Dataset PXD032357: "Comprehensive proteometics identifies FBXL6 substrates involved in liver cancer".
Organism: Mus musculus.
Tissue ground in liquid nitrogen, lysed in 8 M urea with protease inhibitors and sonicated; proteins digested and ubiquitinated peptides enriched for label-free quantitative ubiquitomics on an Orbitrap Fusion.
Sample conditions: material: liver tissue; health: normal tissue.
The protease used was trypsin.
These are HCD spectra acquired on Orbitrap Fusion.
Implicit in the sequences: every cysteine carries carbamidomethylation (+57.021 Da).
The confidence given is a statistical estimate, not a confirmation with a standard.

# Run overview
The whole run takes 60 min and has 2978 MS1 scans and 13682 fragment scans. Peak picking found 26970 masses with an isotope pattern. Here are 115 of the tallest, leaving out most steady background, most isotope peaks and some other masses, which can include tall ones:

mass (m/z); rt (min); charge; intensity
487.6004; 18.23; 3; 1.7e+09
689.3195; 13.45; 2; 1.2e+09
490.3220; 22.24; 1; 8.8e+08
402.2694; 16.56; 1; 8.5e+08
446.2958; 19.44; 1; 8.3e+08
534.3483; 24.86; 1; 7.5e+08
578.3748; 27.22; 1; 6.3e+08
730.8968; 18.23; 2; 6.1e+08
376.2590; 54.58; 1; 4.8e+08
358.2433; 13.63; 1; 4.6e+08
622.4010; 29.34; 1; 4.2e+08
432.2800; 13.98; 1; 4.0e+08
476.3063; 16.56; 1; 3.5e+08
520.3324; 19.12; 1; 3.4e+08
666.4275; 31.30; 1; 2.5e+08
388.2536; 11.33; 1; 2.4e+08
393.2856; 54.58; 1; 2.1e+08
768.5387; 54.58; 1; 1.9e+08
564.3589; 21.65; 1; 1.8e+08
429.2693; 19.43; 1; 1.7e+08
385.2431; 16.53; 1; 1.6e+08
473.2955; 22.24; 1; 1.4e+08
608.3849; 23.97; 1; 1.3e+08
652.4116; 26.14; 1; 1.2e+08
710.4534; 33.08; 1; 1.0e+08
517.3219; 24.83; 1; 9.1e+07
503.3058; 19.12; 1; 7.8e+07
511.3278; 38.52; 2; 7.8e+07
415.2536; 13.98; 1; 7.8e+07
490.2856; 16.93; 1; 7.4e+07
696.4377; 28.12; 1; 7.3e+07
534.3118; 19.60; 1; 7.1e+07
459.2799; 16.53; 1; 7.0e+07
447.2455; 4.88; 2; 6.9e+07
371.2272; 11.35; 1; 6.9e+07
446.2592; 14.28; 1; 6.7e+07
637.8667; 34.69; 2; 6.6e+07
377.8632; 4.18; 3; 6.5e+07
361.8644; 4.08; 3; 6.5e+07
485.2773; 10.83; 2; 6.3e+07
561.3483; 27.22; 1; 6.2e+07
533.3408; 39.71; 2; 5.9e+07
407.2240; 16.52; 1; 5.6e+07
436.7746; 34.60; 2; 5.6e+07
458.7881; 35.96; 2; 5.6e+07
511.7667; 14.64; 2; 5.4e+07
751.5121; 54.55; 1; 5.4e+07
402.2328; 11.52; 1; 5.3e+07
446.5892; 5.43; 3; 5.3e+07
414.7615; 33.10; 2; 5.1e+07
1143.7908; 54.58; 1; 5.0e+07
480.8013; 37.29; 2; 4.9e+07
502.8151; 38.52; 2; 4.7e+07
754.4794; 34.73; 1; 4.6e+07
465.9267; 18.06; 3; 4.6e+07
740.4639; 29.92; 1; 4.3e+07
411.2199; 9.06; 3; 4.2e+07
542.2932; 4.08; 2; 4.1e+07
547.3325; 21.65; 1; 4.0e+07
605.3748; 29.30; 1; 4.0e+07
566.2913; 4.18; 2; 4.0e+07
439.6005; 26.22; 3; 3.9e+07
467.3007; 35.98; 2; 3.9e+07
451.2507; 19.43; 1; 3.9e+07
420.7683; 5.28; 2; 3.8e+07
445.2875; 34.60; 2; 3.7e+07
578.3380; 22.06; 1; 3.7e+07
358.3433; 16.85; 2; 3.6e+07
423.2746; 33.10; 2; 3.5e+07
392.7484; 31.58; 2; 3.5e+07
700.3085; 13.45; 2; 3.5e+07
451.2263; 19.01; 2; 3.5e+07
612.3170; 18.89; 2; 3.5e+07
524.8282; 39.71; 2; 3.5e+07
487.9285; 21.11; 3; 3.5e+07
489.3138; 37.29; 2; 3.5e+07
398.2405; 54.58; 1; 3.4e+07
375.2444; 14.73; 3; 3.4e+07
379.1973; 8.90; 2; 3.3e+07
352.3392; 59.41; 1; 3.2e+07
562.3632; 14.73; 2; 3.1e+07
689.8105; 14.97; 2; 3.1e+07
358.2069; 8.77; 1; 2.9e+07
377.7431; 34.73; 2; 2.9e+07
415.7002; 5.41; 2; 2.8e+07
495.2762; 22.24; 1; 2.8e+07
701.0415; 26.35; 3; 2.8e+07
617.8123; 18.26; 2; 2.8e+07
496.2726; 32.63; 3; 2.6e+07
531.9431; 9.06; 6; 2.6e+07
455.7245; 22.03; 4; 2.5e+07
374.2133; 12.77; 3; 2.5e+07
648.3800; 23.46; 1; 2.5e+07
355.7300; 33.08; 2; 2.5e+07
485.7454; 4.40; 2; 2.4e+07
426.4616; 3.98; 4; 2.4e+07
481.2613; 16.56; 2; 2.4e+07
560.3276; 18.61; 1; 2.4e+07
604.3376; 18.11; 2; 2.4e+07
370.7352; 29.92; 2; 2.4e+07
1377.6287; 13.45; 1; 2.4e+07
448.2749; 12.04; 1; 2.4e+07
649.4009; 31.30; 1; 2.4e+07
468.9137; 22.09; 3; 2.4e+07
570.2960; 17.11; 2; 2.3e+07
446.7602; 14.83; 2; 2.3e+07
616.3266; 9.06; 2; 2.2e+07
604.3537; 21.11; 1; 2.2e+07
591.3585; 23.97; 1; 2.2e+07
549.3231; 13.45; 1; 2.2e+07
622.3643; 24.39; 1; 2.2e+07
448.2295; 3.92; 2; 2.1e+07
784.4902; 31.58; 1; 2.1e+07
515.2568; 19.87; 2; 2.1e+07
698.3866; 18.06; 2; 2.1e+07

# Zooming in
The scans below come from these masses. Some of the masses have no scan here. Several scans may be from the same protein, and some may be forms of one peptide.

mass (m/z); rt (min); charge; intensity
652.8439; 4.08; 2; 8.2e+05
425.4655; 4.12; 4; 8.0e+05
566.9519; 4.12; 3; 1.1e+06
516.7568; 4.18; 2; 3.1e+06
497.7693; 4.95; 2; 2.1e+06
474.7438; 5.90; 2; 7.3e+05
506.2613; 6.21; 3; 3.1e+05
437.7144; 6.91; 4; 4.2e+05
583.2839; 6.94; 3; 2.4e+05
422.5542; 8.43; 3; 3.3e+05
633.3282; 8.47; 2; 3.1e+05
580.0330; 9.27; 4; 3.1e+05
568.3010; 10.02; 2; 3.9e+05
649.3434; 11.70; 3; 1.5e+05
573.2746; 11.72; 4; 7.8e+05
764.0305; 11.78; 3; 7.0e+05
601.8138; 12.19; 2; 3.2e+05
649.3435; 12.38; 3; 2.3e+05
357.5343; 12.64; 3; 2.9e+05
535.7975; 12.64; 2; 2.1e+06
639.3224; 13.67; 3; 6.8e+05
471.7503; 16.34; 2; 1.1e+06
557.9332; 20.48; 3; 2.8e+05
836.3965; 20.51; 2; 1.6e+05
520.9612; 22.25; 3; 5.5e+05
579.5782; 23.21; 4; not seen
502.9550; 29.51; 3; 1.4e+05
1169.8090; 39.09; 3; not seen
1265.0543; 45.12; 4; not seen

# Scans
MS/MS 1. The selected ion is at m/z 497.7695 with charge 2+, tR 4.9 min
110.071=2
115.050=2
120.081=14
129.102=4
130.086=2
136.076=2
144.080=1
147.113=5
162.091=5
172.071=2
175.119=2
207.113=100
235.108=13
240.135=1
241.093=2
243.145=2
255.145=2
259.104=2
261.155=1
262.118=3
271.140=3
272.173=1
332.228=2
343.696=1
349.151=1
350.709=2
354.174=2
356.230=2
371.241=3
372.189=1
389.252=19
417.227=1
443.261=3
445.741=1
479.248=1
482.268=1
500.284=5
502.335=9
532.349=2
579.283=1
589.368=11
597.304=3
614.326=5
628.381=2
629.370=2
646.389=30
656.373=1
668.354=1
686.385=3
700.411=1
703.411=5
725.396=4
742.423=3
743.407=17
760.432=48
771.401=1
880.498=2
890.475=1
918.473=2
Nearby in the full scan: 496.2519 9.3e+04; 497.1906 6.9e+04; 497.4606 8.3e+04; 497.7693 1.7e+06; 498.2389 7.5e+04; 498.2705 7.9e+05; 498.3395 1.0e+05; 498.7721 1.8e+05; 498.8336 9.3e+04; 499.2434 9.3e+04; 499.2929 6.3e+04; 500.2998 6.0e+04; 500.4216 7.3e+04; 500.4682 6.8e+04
Ranked matches:
1) SFNGSLK[+114.0429]K - 99%
From: Ribosyldihydronicotinamide dehydrogenase [quinone] (Nqo2, Q9JI75)
Assigned peaks: [(120.08, "F immonium"), (129.10, "y1-H2O"), (130.09, "y1-NH3"), (147.11, "y1"), (172.07, "internal NG"), (207.11, "a2"), (235.11, "b2"), (241.09, "internal NGS-H2O"), (259.10, "internal NGS"), (262.12, "internal FN"), (349.15, "b3"), (356.23, "internal LK[+114.0429]"), (371.24, "y2-H2O"), (372.19, "internal NGSL"), (389.25, "y2"), (443.26, "internal SLK[+114.0429]"), (445.74, "y7-NH3(2+)"), (500.28, "internal GSLK[+114.0429]"), (502.34, "y3"), (589.37, "y4"), (628.38, "y5-H2O"), (646.39, "y5"), (742.42, "y6-H2O"), (743.41, "y6-NH3"), (760.43, "y6"), (890.48, "y7-NH3")]

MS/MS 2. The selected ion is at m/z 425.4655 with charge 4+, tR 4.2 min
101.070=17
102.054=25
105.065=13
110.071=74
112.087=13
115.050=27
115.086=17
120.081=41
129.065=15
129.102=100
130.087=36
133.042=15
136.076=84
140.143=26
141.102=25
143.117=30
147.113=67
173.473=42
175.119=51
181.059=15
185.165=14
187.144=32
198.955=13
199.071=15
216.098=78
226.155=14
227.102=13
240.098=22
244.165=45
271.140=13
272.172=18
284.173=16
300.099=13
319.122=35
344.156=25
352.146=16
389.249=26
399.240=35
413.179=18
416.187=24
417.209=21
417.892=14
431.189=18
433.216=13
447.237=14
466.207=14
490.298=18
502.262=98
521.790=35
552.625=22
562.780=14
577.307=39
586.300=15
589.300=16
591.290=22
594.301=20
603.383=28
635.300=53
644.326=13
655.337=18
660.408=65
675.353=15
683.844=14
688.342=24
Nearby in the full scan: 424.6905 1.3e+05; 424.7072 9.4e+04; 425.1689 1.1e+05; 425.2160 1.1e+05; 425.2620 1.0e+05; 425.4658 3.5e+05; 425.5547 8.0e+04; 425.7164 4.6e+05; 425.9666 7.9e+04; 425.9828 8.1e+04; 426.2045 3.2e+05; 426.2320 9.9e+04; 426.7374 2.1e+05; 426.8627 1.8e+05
Ranked matches:
1) SQQSPEGTSHGLTK[+114.0429]K - 99%
From: ATP-binding cassette sub-family C member 2 (Abcc2, Q8VI47)
Assigned peaks: [(101.07, "Q immonium"), (102.05, "E immonium"), (110.07, "H immonium"), (129.10, "y1-H2O"), (130.09, "y1-NH3"), (147.11, "y1"), (199.07, "b2-NH3"), (216.10, "b2"), (344.16, "b3"), (389.25, "y2"), (413.18, "b4-H2O"), (431.19, "b4"), (490.30, "y3"), (521.79, "y9(2+)"), (577.31, "y10-H2O(2+)"), (603.38, "y4"), (660.41, "y5")]

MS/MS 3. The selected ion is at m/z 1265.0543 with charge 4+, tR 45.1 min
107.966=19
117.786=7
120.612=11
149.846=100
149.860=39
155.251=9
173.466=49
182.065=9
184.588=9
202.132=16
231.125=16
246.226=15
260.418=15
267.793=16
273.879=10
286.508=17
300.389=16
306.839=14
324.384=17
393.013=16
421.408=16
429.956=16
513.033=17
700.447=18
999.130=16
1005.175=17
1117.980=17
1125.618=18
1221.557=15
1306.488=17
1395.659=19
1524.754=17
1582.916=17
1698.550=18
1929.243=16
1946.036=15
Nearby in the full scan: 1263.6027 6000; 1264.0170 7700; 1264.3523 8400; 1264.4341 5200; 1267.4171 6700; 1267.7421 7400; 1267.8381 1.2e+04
Ranked matches: unassigned

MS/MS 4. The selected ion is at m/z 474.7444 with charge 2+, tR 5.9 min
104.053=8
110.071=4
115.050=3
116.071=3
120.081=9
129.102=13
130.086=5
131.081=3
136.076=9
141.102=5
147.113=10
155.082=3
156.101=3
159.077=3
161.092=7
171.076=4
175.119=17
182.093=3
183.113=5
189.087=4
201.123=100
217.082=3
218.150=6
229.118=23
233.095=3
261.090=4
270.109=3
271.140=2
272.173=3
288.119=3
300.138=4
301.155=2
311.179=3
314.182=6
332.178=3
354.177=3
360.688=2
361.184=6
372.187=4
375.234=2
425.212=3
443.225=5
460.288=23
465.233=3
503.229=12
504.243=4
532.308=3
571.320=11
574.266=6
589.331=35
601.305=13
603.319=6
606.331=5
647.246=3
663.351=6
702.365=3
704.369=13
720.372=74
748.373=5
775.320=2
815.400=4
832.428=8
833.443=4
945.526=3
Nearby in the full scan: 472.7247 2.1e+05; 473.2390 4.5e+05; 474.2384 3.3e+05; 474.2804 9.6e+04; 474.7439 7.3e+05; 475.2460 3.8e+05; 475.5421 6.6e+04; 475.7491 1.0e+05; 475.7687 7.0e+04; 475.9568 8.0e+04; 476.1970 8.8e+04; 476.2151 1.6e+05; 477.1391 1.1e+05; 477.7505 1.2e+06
Ranked matches:
1) DLMEK[+114.0429]AK - 99%
From: Apolipoprotein A-II (Apoa2, P09813)
Assigned peaks: [(104.05, "M immonium"), (129.10, "y1-H2O"), (130.09, "y1-NH3"), (147.11, "y1"), (201.12, "a2"), (218.15, "y2"), (229.12, "b2"), (233.10, "internal ME-CO"), (261.09, "internal ME"), (314.18, "internal K[+114.0429]A"), (354.18, "internal EK[+114.0429]-H2O"), (360.69, "y5(2+)"), (372.19, "internal EK[+114.0429]"), (425.21, "internal EK[+114.0429]A-H2O"), (443.23, "internal EK[+114.0429]A"), (460.29, "y3"), (503.23, "internal MEK[+114.0429]"), (571.32, "y4-H2O"), (574.27, "internal MEK[+114.0429]A"), (589.33, "y4"), (702.37, "y5-H2O"), (720.37, "y5")]

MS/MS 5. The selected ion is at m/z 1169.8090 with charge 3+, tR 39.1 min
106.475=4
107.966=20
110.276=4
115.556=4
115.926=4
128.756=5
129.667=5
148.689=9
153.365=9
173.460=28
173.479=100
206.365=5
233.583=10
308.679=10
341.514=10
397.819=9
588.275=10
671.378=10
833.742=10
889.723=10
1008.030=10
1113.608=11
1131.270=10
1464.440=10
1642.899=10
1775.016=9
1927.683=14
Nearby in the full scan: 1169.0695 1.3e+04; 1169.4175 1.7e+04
Ranked matches: none found

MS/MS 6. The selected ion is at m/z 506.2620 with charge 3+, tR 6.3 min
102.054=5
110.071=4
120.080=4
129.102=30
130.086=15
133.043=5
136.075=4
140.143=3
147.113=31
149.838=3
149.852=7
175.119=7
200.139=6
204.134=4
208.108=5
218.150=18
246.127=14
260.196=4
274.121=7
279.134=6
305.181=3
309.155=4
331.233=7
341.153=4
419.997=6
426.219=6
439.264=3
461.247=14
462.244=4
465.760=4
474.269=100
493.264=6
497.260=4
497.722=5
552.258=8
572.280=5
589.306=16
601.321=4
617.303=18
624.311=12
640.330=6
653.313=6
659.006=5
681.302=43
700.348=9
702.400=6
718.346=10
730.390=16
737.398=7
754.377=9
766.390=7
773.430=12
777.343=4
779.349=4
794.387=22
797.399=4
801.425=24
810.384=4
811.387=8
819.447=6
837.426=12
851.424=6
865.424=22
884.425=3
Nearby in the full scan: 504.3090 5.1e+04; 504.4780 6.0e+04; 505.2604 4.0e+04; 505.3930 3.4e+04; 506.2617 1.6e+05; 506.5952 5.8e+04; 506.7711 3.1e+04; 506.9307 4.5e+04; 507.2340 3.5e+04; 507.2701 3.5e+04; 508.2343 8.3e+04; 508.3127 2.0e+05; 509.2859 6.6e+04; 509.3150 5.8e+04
Ranked matches:
1) GTK[+114.0429]AIDVEQGQTR - 90%
From: Fumarylacetoacetase (Fah, P35505)
Assigned peaks: [(102.05, "E immonium"), (175.12, "y1"), (461.25, "y4"), (572.28, "y5-NH3"), (589.31, "y5"), (718.35, "y6")]
Another precursor seems to contribute: RFTM[+15.9949]ELAK (2+), giving y1 147.11, y2 218.15, y3 331.23, b4 552.26, b5 681.30, b6 794.39, b7 865.42

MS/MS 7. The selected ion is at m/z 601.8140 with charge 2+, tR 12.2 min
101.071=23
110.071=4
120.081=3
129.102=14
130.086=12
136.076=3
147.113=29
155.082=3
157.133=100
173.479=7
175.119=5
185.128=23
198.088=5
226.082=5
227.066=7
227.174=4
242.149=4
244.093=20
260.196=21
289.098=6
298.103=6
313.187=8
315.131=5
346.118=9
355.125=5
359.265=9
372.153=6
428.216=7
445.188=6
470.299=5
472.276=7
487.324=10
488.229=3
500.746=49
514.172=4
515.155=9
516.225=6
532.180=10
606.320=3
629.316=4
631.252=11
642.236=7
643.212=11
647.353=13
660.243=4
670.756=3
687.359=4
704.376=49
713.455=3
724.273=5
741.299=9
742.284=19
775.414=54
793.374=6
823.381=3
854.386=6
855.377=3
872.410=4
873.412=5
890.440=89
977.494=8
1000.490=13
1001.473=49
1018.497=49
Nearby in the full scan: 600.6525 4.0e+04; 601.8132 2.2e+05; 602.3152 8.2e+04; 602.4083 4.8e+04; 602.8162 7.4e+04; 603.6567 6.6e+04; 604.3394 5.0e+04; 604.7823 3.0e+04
Ranked matches:
1) AIQDAGCQVLK - 99%
From: Indolethylamine N-methyltransferase (Inmt, P40936)
Assigned peaks: [(101.07, "Q immonium"), (129.10, "y1-H2O"), (130.09, "y1-NH3"), (147.11, "y1"), (157.13, "a2"), (185.13, "b2"), (242.15, "internal IQ"), (244.09, "internal QD"), (260.20, "y2"), (289.10, "internal CQ"), (313.19, "b3"), (315.13, "internal QDA"), (346.12, "internal GCQ"), (359.27, "y3"), (372.15, "internal QDAG"), (428.22, "b4"), (445.19, "internal GCQV"), (470.30, "y4-NH3"), (487.32, "y4"), (500.75, "y9-H2O(2+)"), (647.35, "y5"), (704.38, "y6"), (775.41, "y7"), (873.41, "y8-NH3"), (890.44, "y8"), (1000.49, "y9-H2O"), (1001.47, "y9-NH3"), (1018.50, "y9")]

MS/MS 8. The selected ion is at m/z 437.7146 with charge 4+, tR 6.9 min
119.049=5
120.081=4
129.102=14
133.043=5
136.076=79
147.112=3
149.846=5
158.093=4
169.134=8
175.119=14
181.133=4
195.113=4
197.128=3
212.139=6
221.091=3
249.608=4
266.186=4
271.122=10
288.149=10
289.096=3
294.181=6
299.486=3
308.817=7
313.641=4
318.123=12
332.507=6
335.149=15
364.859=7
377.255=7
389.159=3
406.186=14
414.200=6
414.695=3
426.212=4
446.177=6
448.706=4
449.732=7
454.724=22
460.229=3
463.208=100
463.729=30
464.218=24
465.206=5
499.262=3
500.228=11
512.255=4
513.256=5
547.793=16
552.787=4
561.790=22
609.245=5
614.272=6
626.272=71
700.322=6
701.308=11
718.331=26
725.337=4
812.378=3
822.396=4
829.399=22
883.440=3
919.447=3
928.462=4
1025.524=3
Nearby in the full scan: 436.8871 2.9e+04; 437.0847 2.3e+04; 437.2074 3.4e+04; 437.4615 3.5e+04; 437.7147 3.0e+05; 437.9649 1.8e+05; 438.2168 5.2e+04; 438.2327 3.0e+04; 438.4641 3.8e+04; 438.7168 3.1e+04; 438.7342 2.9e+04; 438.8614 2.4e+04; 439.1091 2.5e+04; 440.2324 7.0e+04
Ranked matches:
1) MRPDNSKPPVYGACR - 99%
From: Fumarylacetoacetase (Fah, P35505)
Assigned peaks: [(133.04, "C(cam) immonium"), (136.08, "Y immonium"), (158.09, "y1-NH3"), (169.13, "internal PV-CO"), (175.12, "y1"), (195.11, "internal PP"), (197.13, "internal PV"), (221.09, "internal YG"), (271.12, "b2-NH3"), (288.15, "b2"), (289.10, "internal GAC"), (294.18, "internal PPV"), (313.64, "y5(2+)"), (318.12, "y2-NH3"), (335.15, "y2"), (389.16, "y3-NH3"), (406.19, "y3"), (446.18, "y4-NH3"), (454.72, "b8-H2O(2+)"), (460.23, "y8(2+)"), (463.21, "y4"), (463.73, "b8(2+)"), (500.23, "b4"), (512.26, "b9(2+)"), (552.79, "b10-H2O(2+)"), (561.79, "b10(2+)"), (609.25, "y5-NH3"), (614.27, "b5"), (626.27, "y5"), (701.31, "b6"), (725.34, "y6"), (812.38, "b7-NH3"), (822.40, "y7"), (829.40, "b7"), (919.45, "y8")]

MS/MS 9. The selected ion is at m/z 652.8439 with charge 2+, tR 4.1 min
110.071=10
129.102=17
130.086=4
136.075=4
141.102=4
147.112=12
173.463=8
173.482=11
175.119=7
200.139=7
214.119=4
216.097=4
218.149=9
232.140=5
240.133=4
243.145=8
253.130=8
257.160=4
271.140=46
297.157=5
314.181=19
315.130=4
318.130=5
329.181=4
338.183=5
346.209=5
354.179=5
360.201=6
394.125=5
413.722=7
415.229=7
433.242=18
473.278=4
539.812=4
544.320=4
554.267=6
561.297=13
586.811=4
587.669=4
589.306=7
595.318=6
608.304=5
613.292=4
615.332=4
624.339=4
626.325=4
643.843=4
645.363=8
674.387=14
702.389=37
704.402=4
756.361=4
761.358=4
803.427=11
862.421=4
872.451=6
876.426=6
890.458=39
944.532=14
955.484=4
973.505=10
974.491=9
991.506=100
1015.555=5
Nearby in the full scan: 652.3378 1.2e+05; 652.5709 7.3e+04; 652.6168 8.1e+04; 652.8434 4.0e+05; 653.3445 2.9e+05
Ranked matches:
1) AK[+114.0429]TSEIQSQAK - 99%
From: Apolipoprotein A-II (Apoa2, P09813)
Assigned peaks: [(129.10, "y1-H2O"), (130.09, "y1-NH3"), (147.11, "y1"), (200.14, "y2-H2O"), (216.10, "internal QS"), (218.15, "y2"), (297.16, "b2-NH3"), (314.18, "b2"), (318.13, "internal TSE"), (329.18, "y3-NH3"), (346.21, "y3"), (415.23, "b3"), (433.24, "y4"), (561.30, "y5"), (613.29, "b5-H2O"), (643.84, "prec-H2O(2+)"), (674.39, "y6"), (803.43, "y7"), (872.45, "b7"), (890.46, "y8"), (973.51, "y9-H2O"), (974.49, "y9-NH3"), (991.51, "y9")]

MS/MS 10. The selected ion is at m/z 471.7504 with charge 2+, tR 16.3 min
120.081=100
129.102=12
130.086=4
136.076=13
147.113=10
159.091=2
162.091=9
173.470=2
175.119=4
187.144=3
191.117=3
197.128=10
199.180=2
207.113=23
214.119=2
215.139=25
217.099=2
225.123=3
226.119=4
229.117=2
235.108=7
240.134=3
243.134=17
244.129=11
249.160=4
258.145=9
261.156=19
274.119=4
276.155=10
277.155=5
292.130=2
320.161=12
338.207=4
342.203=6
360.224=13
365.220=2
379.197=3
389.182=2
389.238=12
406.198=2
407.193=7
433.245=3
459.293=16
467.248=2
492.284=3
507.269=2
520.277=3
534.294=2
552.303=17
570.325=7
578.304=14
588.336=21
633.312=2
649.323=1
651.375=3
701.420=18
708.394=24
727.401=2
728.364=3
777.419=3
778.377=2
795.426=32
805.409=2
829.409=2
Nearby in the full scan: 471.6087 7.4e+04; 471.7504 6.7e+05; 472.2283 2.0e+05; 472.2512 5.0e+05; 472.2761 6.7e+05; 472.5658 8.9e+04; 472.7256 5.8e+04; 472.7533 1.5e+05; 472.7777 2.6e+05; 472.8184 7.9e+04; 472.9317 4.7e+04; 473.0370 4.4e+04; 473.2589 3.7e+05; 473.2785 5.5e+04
Ranked matches:
1) FSGVYLEK - 99%
From: Indolethylamine N-methyltransferase (Inmt, P40936)
Assigned peaks: [(120.08, "F immonium"), (129.10, "y1-H2O"), (130.09, "y1-NH3"), (136.08, "Y immonium"), (147.11, "y1"), (207.11, "a2"), (215.14, "internal LE-CO"), (217.10, "b2-H2O"), (225.12, "internal LE-H2O"), (226.12, "internal SGV-H2O"), (235.11, "b2"), (243.13, "internal LE"), (244.13, "internal SGV"), (249.16, "internal YL-CO"), (258.15, "y2-H2O"), (274.12, "b3-H2O"), (276.16, "y2"), (277.16, "internal YL"), (292.13, "b3"), (320.16, "internal GVY"), (389.24, "y3"), (406.20, "internal YLE"), (407.19, "internal SGVY"), (433.25, "internal GVYL"), (534.29, "y4-H2O"), (552.30, "y4"), (651.38, "y5"), (708.39, "y6"), (777.42, "y7-H2O"), (778.38, "b7-H2O"), (795.43, "y7")]

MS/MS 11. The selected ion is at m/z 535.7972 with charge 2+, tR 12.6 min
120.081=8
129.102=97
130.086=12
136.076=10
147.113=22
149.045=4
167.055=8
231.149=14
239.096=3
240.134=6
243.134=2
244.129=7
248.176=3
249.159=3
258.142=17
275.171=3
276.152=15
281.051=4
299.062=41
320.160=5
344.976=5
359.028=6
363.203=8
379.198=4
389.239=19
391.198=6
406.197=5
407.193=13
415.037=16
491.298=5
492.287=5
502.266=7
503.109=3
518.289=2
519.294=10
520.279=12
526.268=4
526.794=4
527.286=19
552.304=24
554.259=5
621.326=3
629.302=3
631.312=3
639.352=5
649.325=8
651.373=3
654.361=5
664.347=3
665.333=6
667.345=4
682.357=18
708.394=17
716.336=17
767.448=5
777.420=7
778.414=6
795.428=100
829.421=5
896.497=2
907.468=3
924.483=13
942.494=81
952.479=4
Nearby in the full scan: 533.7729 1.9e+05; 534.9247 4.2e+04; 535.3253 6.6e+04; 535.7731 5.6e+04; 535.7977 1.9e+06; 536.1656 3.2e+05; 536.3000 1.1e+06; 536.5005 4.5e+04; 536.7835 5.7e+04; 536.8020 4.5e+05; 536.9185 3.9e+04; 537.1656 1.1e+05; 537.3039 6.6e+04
Against scan 10, the neutral mass is about 128.09 Da heavier. Shared peaks include scan 10's y1, y2, y3, y4, y5 and y6. Shifted by that mass: that scan's b2 to 363.20 (b3 here).
Ranked matches:
1) KFSGVYLEK - 99%
From: Indolethylamine N-methyltransferase (Inmt, P40936)
Assigned peaks: [(120.08, "F immonium"), (129.10, "y1-H2O"), (130.09, "y1-NH3"), (136.08, "Y immonium"), (147.11, "y1"), (243.13, "internal LE"), (244.13, "internal SGV"), (248.18, "a2"), (276.15, "y2"), (320.16, "internal GVY"), (363.20, "b3"), (389.24, "y3"), (391.20, "internal FSGV"), (406.20, "internal YLE"), (407.19, "internal SGVY"), (491.30, "a5"), (502.27, "b5-NH3"), (519.29, "b5"), (526.79, "prec-H2O(2+)"), (527.29, "prec-NH3(2+)"), (552.30, "y4"), (651.37, "y5"), (654.36, "a6"), (664.35, "b6-H2O"), (665.33, "b6-NH3"), (682.36, "b6"), (708.39, "y6"), (778.41, "b7-NH3"), (924.48, "b8"), (942.49, "y8")]

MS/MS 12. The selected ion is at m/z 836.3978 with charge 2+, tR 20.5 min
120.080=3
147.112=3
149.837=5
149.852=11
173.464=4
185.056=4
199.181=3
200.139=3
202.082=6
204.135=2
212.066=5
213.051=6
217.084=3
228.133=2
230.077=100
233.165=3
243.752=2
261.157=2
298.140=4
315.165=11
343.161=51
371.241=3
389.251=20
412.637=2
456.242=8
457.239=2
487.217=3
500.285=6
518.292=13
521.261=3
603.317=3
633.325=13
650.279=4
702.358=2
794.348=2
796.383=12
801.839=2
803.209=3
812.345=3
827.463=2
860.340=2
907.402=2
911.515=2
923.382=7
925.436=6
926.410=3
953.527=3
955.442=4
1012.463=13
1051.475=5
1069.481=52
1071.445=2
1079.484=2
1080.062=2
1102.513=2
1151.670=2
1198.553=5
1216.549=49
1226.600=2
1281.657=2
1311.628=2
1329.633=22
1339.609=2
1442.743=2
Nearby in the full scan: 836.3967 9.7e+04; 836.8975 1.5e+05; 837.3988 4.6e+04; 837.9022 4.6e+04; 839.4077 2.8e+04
Ranked matches:
1) DNILFGSEYDEK[+114.0429]K - 90%
2) DNILFGSEYDEKK[+114.0429] - 5%
Too few site-determining ions to place the modification firmly.
From: ATP-binding cassette sub-family C member 2 (Abcc2, Q8VI47)
Assigned peaks, assuming the first: [(120.08, "F immonium"), (147.11, "y1"), (200.14, "internal NI-CO"), (202.08, "a2"), (212.07, "b2-H2O"), (213.05, "b2-NH3"), (217.08, "internal SE"), (228.13, "internal NI"), (230.08, "b2"), (315.17, "a3"), (343.16, "b3"), (371.24, "y2-H2O"), (389.25, "y2"), (456.24, "b4"), (487.22, "internal DEK[+114.0429]"), (500.29, "y3-H2O"), (518.29, "y3"), (603.32, "b5"), (633.33, "y4"), (650.28, "internal YDEK[+114.0429]"), (796.38, "y5"), (907.40, "y6-H2O"), (925.44, "y6"), (1012.46, "y7"), (1051.48, "y8-H2O"), (1069.48, "y8"), (1198.55, "y9-H2O"), (1216.55, "y9"), (1311.63, "y10-H2O"), (1329.63, "y10")]

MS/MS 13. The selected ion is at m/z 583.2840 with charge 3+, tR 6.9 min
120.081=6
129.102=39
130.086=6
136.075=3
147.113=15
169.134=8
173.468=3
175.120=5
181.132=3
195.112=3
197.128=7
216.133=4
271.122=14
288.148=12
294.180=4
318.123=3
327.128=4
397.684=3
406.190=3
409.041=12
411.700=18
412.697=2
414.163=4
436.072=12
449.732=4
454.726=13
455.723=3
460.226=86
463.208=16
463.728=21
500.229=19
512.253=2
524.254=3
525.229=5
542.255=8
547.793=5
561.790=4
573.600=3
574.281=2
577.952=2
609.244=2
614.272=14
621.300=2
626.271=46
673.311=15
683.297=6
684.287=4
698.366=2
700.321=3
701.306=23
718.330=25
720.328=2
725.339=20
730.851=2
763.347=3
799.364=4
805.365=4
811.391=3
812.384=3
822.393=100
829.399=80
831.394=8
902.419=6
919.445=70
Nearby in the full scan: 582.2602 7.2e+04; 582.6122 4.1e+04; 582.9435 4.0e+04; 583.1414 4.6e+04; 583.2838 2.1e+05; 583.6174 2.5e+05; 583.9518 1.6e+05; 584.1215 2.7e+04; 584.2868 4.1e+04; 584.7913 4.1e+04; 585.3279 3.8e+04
The same neutral mass as scan 8, at another charge and at about the same time. Recurring here: that scan's y1, y3, y4, y5, y6, y7, y8 and y8(2+).
Ranked matches:
1) MRPDNSKPPVYGACR - 99%
From: Fumarylacetoacetase (Fah, P35505)
Assigned peaks: [(136.08, "Y immonium"), (169.13, "internal PV-CO"), (175.12, "y1"), (195.11, "internal PP"), (197.13, "internal PV"), (216.13, "internal SK"), (271.12, "b2-NH3"), (288.15, "b2"), (294.18, "internal PPV"), (318.12, "y2-NH3"), (327.13, "internal PDN"), (406.19, "y3"), (411.70, "y7(2+)"), (414.16, "internal PDNS"), (454.73, "b8-H2O(2+)"), (460.23, "y8(2+)"), (463.21, "y4"), (463.73, "b8(2+)"), (500.23, "b4"), (512.25, "b9(2+)"), (542.26, "internal PDNSK"), (561.79, "b10(2+)"), (609.24, "y5-NH3"), (614.27, "b5"), (626.27, "y5"), (673.31, "a6"), (683.30, "b6-H2O"), (701.31, "b6"), (725.34, "y6"), (730.85, "y13(2+)"), (805.37, "y7-NH3"), (811.39, "b7-H2O"), (822.39, "y7"), (829.40, "b7"), (902.42, "y8-NH3"), (919.45, "y8")]

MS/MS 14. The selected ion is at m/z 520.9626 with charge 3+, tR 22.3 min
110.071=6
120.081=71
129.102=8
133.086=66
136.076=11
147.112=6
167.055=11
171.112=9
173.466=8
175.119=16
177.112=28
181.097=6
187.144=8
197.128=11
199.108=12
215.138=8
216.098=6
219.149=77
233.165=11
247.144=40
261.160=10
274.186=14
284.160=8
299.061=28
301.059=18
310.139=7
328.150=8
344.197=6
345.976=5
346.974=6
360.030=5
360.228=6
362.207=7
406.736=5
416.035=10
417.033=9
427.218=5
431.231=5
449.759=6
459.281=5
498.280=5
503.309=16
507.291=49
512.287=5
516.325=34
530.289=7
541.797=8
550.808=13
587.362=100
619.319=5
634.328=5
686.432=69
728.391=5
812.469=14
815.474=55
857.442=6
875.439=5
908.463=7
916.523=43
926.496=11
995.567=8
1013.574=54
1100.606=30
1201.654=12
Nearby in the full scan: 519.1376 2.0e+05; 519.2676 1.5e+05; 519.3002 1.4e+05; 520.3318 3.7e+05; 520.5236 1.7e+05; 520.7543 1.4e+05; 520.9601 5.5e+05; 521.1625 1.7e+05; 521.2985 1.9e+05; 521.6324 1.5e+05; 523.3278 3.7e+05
Ranked matches:
1) VFLTSPTEVAK[+114.0429]VR - 99%
From: Solute carrier family 25 member 47 (Slc25a47, Q6IS41)
Assigned peaks: [(120.08, "F immonium"), (171.11, "internal VA"), (175.12, "y1"), (181.10, "internal PT-H2O"), (187.14, "internal LT-CO"), (197.13, "internal LT-H2O"), (199.11, "internal PT"), (215.14, "internal LT"), (219.15, "a2"), (233.17, "internal FL-CO"), (247.14, "b2"), (261.16, "internal FL"), (274.19, "y2"), (310.14, "internal PTE-H2O"), (328.15, "internal PTE"), (344.20, "internal FLT-H2O"), (360.23, "b3"), (362.21, "internal FLT"), (427.22, "internal PTEV"), (449.76, "y7-H2O(2+)"), (498.28, "y8-H2O(2+)"), (507.29, "y8(2+)"), (516.33, "y3"), (541.80, "y9-H2O(2+)"), (550.81, "y9(2+)"), (587.36, "y4"), (686.43, "y5"), (728.39, "b7-H2O"), (815.47, "y6"), (857.44, "b8-H2O"), (916.52, "y7"), (995.57, "y8-H2O"), (1013.57, "y8"), (1100.61, "y9"), (1201.65, "y10")]

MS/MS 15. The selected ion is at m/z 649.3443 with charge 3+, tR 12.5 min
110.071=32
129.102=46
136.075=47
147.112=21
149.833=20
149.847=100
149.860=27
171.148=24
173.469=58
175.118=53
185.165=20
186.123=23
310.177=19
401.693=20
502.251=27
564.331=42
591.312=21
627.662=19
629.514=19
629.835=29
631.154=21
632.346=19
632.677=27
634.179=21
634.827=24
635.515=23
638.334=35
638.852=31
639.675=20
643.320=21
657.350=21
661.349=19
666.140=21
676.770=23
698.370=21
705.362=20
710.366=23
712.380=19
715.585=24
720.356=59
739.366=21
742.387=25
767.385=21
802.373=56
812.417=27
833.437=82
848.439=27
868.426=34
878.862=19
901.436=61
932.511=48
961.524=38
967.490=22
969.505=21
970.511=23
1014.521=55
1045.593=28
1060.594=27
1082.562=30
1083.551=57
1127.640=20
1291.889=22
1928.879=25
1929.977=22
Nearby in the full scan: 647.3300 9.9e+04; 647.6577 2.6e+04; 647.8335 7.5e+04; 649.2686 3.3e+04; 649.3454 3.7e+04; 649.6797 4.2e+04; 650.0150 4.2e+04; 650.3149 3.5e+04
Ranked matches:
1) KQSQSQDVLVLEDSK[+114.0429]K - 85%
From: ATP-binding cassette sub-family C member 2 (Abcc2, Q8VI47)
Assigned peaks: [(129.10, "y1-H2O"), (147.11, "y1"), (401.69, "b7(2+)"), (591.31, "y4"), (720.36, "y5"), (802.37, "b7"), (833.44, "y6"), (901.44, "b8"), (932.51, "y7"), (1014.52, "b9"), (1045.59, "y8"), (1127.64, "y9-NH3")]

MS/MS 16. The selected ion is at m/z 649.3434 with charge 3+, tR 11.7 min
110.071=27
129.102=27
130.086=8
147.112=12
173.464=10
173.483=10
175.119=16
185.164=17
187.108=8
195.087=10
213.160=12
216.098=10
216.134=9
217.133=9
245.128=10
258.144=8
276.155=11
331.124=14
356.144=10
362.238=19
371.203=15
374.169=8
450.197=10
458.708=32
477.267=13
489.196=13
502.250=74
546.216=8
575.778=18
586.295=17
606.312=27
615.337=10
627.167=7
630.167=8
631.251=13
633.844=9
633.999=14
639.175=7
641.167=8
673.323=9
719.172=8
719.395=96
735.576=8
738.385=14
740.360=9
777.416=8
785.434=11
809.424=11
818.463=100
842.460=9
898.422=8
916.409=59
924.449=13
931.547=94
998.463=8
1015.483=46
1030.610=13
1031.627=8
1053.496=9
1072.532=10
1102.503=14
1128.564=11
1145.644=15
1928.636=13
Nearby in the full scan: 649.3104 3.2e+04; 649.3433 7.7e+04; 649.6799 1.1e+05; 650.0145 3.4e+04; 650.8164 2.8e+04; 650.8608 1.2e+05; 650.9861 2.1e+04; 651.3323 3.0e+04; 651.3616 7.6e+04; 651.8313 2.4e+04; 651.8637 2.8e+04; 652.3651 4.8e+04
Ranked matches:
1) K[+114.0429]QSQSQDVLVLEDSKK - 99%
From: ATP-binding cassette sub-family C member 2 (Abcc2, Q8VI47)
Assigned peaks: [(129.10, "y1-H2O"), (130.09, "y1-NH3"), (147.11, "y1"), (185.16, "internal VL-CO"), (213.16, "internal VL"), (216.10, "internal QS"), (216.13, "internal SK"), (331.12, "internal SQD"), (362.24, "y3"), (371.20, "b2"), (450.20, "b7-NH3(2+)"), (458.71, "b7(2+)"), (477.27, "y4"), (586.30, "b4"), (606.31, "y5"), (673.32, "b5"), (719.40, "y6"), (818.46, "y7"), (916.41, "b7"), (931.55, "y8"), (998.46, "b8-NH3"), (1015.48, "b8"), (1030.61, "y9"), (1128.56, "b9"), (1145.64, "y10")]

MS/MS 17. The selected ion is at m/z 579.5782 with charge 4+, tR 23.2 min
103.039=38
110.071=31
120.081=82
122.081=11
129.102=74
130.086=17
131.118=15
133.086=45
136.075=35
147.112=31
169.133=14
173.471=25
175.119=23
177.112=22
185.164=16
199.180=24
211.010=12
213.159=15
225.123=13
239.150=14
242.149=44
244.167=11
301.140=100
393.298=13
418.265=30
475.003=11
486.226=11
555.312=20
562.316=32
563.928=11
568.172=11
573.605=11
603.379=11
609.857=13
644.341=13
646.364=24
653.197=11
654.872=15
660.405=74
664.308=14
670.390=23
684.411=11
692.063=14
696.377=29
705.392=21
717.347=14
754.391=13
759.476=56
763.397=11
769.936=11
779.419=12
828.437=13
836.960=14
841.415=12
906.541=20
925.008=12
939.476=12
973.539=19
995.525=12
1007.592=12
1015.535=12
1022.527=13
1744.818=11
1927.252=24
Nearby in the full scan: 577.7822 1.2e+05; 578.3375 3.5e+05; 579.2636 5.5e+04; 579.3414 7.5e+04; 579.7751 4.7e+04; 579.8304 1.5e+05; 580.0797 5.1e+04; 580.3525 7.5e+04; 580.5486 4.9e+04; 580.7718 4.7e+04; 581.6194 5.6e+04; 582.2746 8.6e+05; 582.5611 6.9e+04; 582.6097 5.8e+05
Ranked matches:
1) IQKPTLDKPSAETFVK[+114.0429]SAIK - 99%
From: Very-long-chain 3-oxoacyl-CoA reductase (Hsd17b12, O70503)
Assigned peaks: [(120.08, "F immonium"), (129.10, "y1-H2O"), (130.09, "y1-NH3"), (147.11, "y1"), (177.11, "b3-NH3(2+)"), (225.12, "b2-NH3"), (242.15, "b2"), (418.27, "y4"), (555.31, "internal PTLDK"), (654.87, "b12(2+)"), (660.41, "y5"), (692.06, "y18(3+)"), (696.38, "y12(2+)"), (705.39, "b13(2+)"), (759.48, "y6"), (779.42, "b7-NH3"), (906.54, "y7"), (925.01, "y16(2+)"), (973.54, "y17(2+)"), (1007.59, "y8")]

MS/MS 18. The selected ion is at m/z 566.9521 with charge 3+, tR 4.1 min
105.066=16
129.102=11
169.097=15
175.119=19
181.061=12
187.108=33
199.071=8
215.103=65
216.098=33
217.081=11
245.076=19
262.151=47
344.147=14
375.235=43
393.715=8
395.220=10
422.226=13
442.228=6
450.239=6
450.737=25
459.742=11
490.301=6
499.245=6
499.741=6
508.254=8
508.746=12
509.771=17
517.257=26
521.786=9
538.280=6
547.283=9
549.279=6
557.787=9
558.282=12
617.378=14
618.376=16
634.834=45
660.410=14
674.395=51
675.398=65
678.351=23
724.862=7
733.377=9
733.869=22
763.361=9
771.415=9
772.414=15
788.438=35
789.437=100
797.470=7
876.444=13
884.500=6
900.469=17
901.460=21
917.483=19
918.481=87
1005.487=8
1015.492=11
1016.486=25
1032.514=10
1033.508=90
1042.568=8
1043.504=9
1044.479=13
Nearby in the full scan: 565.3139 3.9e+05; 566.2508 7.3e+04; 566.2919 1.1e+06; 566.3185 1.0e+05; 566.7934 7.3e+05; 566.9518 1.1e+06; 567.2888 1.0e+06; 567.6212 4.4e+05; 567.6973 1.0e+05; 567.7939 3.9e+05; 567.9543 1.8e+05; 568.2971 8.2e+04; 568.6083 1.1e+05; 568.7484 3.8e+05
Same neutral mass as scan 2, at another charge and at about the same time. Recurring here: that scan's b2, y3, y5 and y9(2+).
Ranked matches:
1) SQQSPEGTSHGLTK[+114.0429]K - 85%
From: ATP-binding cassette sub-family C member 2 (Abcc2, Q8VI47)
Assigned peaks: [(129.10, "y1-H2O"), (199.07, "b2-NH3"), (216.10, "b2"), (490.30, "y3"), (521.79, "y9(2+)"), (634.83, "y11(2+)"), (660.41, "y5"), (678.35, "y12(2+)"), (733.38, "y13-H2O(2+)"), (733.87, "y13-NH3(2+)"), (797.47, "y6"), (884.50, "y7"), (1042.57, "y9")]

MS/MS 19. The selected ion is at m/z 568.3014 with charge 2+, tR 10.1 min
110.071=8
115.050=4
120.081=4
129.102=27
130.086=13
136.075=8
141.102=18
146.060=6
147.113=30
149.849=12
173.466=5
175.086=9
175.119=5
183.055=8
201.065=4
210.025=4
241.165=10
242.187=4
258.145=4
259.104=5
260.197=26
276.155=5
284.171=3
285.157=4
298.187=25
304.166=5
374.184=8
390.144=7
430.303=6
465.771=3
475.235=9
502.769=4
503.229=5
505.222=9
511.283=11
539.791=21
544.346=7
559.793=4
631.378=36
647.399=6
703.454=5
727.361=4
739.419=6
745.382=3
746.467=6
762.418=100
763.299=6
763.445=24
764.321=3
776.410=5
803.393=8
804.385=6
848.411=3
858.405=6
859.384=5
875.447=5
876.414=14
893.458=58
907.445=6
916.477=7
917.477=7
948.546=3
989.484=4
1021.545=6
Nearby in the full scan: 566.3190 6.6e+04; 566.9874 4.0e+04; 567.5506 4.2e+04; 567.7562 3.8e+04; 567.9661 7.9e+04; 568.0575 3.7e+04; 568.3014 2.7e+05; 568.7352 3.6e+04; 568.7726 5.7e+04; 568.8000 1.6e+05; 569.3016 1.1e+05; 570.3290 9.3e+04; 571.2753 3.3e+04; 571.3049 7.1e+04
Ranked matches:
1) KNMMEK[+114.0429]IK - 90%
2) NKMMEK[+114.0429]IK - 10%
These differ by one swap of neighbours.
From: Filamin-A-interacting protein 1 (Filip1, Q9CS72)
Assigned peaks, assuming the first: [(129.10, "y1-H2O"), (130.09, "y1-NH3"), (147.11, "y1"), (242.19, "y2-H2O"), (260.20, "y2"), (374.18, "b3"), (503.23, "internal MEK[+114.0429]"), (505.22, "b4"), (559.79, "prec-NH3(2+)"), (631.38, "y4"), (762.42, "y5"), (848.41, "a6"), (858.41, "b6-H2O"), (859.38, "b6-NH3"), (875.45, "y6-H2O"), (876.41, "b6"), (893.46, "y6"), (989.48, "b7")]

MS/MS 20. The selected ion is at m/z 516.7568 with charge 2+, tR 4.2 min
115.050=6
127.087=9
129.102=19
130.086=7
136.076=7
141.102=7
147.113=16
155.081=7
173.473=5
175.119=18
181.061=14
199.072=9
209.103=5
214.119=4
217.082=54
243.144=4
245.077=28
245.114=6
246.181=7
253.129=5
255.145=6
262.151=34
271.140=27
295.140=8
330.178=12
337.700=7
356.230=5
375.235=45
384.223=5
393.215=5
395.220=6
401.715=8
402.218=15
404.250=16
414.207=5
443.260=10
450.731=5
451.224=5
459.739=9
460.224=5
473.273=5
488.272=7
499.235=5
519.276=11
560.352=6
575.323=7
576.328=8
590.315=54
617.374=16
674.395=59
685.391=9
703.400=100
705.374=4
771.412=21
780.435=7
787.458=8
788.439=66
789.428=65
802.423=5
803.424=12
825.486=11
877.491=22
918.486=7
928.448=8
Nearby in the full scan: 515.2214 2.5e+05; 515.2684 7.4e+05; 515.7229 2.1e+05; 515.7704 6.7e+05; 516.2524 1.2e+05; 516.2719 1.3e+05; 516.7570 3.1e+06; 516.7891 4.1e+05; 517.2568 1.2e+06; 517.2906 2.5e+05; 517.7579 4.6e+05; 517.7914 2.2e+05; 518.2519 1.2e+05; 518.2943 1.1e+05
Ranked matches:
1) NEDGSLK[+114.0429]R - 99%
From: TPR and ankyrin repeat-containing protein 1 (Trank1, Q8BV79)
Assigned peaks: [(175.12, "y1"), (337.70, "y5(2+)"), (395.22, "y6(2+)"), (443.26, "internal SLK[+114.0429]"), (450.73, "y7-H2O(2+)"), (451.22, "y7-NH3(2+)"), (459.74, "y7(2+)"), (617.37, "y4"), (674.40, "y5"), (771.41, "y6-H2O"), (789.43, "y6")]

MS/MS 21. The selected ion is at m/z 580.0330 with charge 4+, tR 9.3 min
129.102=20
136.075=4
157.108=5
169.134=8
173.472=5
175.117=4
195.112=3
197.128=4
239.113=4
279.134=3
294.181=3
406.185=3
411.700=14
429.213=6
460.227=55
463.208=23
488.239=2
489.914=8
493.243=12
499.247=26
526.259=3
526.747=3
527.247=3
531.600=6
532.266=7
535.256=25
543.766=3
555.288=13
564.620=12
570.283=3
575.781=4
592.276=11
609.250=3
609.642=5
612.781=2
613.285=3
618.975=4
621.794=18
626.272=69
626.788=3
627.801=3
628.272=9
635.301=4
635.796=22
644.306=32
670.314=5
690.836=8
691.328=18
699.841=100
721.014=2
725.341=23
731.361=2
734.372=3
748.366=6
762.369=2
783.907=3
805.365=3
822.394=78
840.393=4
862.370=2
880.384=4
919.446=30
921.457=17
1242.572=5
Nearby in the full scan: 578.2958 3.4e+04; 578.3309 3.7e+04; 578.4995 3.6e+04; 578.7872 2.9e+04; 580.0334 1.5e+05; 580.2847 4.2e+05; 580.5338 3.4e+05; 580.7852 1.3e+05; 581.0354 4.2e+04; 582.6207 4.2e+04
Compared with scan 13, this peptide measures about 569.27 Da heavier. Recurring here: that scan's y3, y4, y5, y6, y7, y7(2+), y8 and y8(2+). Shifted by that mass, divided by the ion's charge: that scan's b8(2+) to 748.37 (b13(2+) here).
Ranked matches:
1) RPMGQMRPDNSKPPVYGACR - 99%
From: Fumarylacetoacetase (Fah, P35505)
Assigned peaks: [(136.08, "Y immonium"), (157.11, "y1-H2O"), (169.13, "internal PV-CO"), (175.12, "y1"), (195.11, "internal PP"), (197.13, "internal PV"), (294.18, "internal PPV"), (406.19, "y3"), (411.70, "y7(2+)"), (429.21, "b7(2+)"), (460.23, "y8(2+)"), (463.21, "y4"), (499.25, "b13(3+)"), (526.75, "b9-NH3(2+)"), (527.25, "b9-NH3(2+) 13C"), (531.60, "b14(3+)"), (535.26, "b9(2+)"), (564.62, "b15(3+)"), (570.28, "b5"), (575.78, "prec-NH3(4+)"), (592.28, "b10(2+)"), (609.25, "y5-NH3"), (618.98, "b16(3+)"), (626.27, "y5"), (626.79, "b11-H2O(2+)"), (635.80, "b11(2+)"), (690.84, "b12-H2O(2+)"), (691.33, "b12-NH3(2+)"), (699.84, "b12(2+)"), (721.01, "y19(3+)"), (725.34, "y6"), (748.37, "b13(2+)"), (805.37, "y7-NH3"), (822.39, "y7"), (840.39, "b7-NH3"), (919.45, "y8")]

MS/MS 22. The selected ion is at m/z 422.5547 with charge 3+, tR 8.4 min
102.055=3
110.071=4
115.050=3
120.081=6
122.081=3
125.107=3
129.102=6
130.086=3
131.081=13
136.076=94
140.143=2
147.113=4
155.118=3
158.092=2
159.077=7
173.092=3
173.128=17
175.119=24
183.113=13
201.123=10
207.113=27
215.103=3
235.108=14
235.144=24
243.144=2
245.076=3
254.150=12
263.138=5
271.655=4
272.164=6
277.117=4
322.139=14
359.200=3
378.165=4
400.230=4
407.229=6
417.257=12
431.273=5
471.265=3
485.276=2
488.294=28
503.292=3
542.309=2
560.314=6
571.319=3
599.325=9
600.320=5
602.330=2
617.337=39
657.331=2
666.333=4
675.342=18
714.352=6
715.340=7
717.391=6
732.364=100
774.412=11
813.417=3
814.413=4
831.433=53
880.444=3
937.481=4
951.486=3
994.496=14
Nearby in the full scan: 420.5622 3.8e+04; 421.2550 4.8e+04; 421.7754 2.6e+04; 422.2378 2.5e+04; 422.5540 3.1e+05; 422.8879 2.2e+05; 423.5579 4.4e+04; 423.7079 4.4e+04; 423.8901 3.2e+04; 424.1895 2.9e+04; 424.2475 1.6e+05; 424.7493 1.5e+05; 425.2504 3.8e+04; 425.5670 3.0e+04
Ranked matches:
1) LSAYVDEAK[+114.0429]R - 99%
From: APOBEC1 complementation factor (A1cf, Q5YD48)
Assigned peaks: [(102.06, "E immonium"), (131.08, "internal SA-CO"), (136.08, "Y immonium"), (158.09, "y1-NH3"), (159.08, "internal SA"), (173.13, "a2"), (175.12, "y1"), (183.11, "b2-H2O"), (201.12, "b2"), (207.11, "internal AY-CO"), (215.10, "internal VD"), (235.11, "internal AY"), (235.14, "internal YV-CO"), (245.08, "internal DE"), (254.15, "b3-H2O"), (263.14, "internal YV"), (272.16, "b3"), (322.14, "internal SAY"), (378.17, "internal YVD"), (400.23, "y2-NH3"), (417.26, "y2"), (471.27, "y3-NH3"), (488.29, "y3"), (599.33, "y4-H2O"), (617.34, "y4"), (714.35, "y5-H2O"), (715.34, "y5-NH3"), (732.36, "y5"), (813.42, "y6-H2O"), (814.41, "y6-NH3"), (831.43, "y6"), (994.50, "y7")]

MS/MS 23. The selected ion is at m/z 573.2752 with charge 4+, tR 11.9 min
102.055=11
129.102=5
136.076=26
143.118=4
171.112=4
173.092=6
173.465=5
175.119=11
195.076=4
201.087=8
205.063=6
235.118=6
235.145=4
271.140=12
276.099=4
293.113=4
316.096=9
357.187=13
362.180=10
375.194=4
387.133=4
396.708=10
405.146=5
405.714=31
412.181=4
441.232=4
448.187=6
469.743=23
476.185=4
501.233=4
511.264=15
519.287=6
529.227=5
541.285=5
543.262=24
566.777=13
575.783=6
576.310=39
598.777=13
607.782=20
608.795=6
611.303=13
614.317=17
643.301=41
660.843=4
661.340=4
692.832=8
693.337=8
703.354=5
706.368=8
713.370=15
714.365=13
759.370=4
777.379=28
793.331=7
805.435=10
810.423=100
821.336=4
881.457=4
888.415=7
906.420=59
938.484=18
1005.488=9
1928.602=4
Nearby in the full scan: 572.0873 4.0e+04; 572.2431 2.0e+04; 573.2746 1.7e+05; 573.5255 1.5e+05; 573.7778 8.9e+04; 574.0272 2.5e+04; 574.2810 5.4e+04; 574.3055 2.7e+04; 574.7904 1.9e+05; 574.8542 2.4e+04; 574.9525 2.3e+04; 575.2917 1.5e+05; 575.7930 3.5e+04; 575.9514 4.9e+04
Ranked matches:
1) IK[+114.0429]EEYEVAEM[+15.9949]GAPHGSASVR - 99%
From: Interferon-induced transmembrane protein 3 (Ifitm3, Q9CQW9)
Assigned peaks: [(102.06, "E immonium"), (136.08, "Y immonium"), (143.12, "internal VA-CO"), (171.11, "internal VA"), (173.09, "internal AE-CO"), (175.12, "y1"), (201.09, "internal AE"), (205.06, "internal M[+15.9949]G"), (235.12, "internal PH"), (276.10, "internal M[+15.9949]GA"), (293.11, "internal EY"), (357.19, "y7(2+)"), (396.71, "y8-H2O(2+)"), (405.15, "internal AEM[+15.9949]G"), (405.71, "y8(2+)"), (441.23, "y9(2+)"), (469.74, "y10(2+)"), (501.23, "internal K[+114.0429]EE"), (511.26, "y11-CH4SO(2+)"), (519.29, "y5"), (543.26, "y11(2+)"), (575.78, "y12-CH4SO(2+)"), (576.31, "y6"), (598.78, "y12-H2O(2+)"), (607.78, "y12(2+)"), (611.30, "y13-CH4SO(2+)"), (614.32, "b4"), (643.30, "y13(2+)"), (692.83, "y14(2+)"), (693.34, "y14(2+) 13C"), (713.37, "y7"), (759.37, "b5-H2O"), (777.38, "b5"), (810.42, "y8"), (881.46, "y9"), (888.42, "b6-H2O"), (906.42, "b6"), (938.48, "y10"), (1005.49, "b7")]

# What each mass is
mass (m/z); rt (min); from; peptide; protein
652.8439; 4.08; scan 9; AK[+114.0429]TSEIQSQAK; Apoa2
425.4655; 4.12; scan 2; SQQSPEGTSHGLTK[+114.0429]K; Abcc2
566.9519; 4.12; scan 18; SQQSPEGTSHGLTK[+114.0429]K; Abcc2
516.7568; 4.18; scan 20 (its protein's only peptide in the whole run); NEDGSLK[+114.0429]R; Trank1 (rests on one peptide)
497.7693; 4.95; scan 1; SFNGSLK[+114.0429]K; Nqo2
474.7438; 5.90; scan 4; DLMEK[+114.0429]AK; Apoa2
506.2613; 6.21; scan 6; GTK[+114.0429]AIDVEQGQTR; Fah
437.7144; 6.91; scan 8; MRPDNSKPPVYGACR; Fah
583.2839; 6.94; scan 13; MRPDNSKPPVYGACR; Fah
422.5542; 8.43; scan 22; LSAYVDEAK[+114.0429]R; A1cf
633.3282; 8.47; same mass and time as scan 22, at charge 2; LSAYVDEAK[+114.0429]R; A1cf
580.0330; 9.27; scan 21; RPMGQMRPDNSKPPVYGACR; Fah
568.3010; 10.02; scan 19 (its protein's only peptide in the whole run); KNMMEK[+114.0429]IK; Filip1 (rests on one peptide)
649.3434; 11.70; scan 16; K[+114.0429]QSQSQDVLVLEDSKK; Abcc2
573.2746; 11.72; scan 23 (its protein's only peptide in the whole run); IK[+114.0429]EEYEVAEM[+15.9949]GAPHGSASVR; Ifitm3 (rests on one peptide)
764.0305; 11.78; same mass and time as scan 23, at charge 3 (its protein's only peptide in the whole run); IK[+114.0429]EEYEVAEM[+15.9949]GAPHGSASVR; Ifitm3 (rests on one peptide)
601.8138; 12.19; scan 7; AIQDAGCQVLK; Inmt
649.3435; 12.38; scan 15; KQSQSQDVLVLEDSK[+114.0429]K; Abcc2
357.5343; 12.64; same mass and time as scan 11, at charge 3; KFSGVYLEK; Inmt
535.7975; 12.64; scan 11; KFSGVYLEK; Inmt
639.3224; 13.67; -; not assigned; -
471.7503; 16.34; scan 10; FSGVYLEK; Inmt
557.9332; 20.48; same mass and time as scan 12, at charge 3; DNILFGSEYDEK[+114.0429]K (site uncertain); Abcc2
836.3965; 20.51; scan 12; DNILFGSEYDEK[+114.0429]K (site uncertain); Abcc2
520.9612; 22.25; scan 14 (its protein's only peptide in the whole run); VFLTSPTEVAK[+114.0429]VR; Slc25a47 (rests on one peptide)
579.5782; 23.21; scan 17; IQKPTLDKPSAETFVK[+114.0429]SAIK; Hsd17b12
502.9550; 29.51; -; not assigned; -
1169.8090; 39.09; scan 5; not assigned; -
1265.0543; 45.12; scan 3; not assigned; -

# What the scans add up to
- Scans 2, 12, 15, 16 and 18: 3 peptides of ATP-binding cassette sub-family C member 2 (Abcc2, Q8VI47). These scans cover residues 263-292 and 715-727 of its 1543 residues.
- Scans 4 and 9: 2 peptides of Apolipoprotein A-II (Apoa2, P09813). These scans cover residues 47-62 of its 102 residues.
- Scans 6, 8, 13 and 21: 3 peptides of Fumarylacetoacetase (Fah, P35505). These scans cover residues 175-194 and 369-381 of its 419 residues.
- Scans 7, 10 and 11: 3 peptides of Indolethylamine N-methyltransferase (Inmt, P40936). These scans cover residues 211-219 and 225-235 of its 264 residues.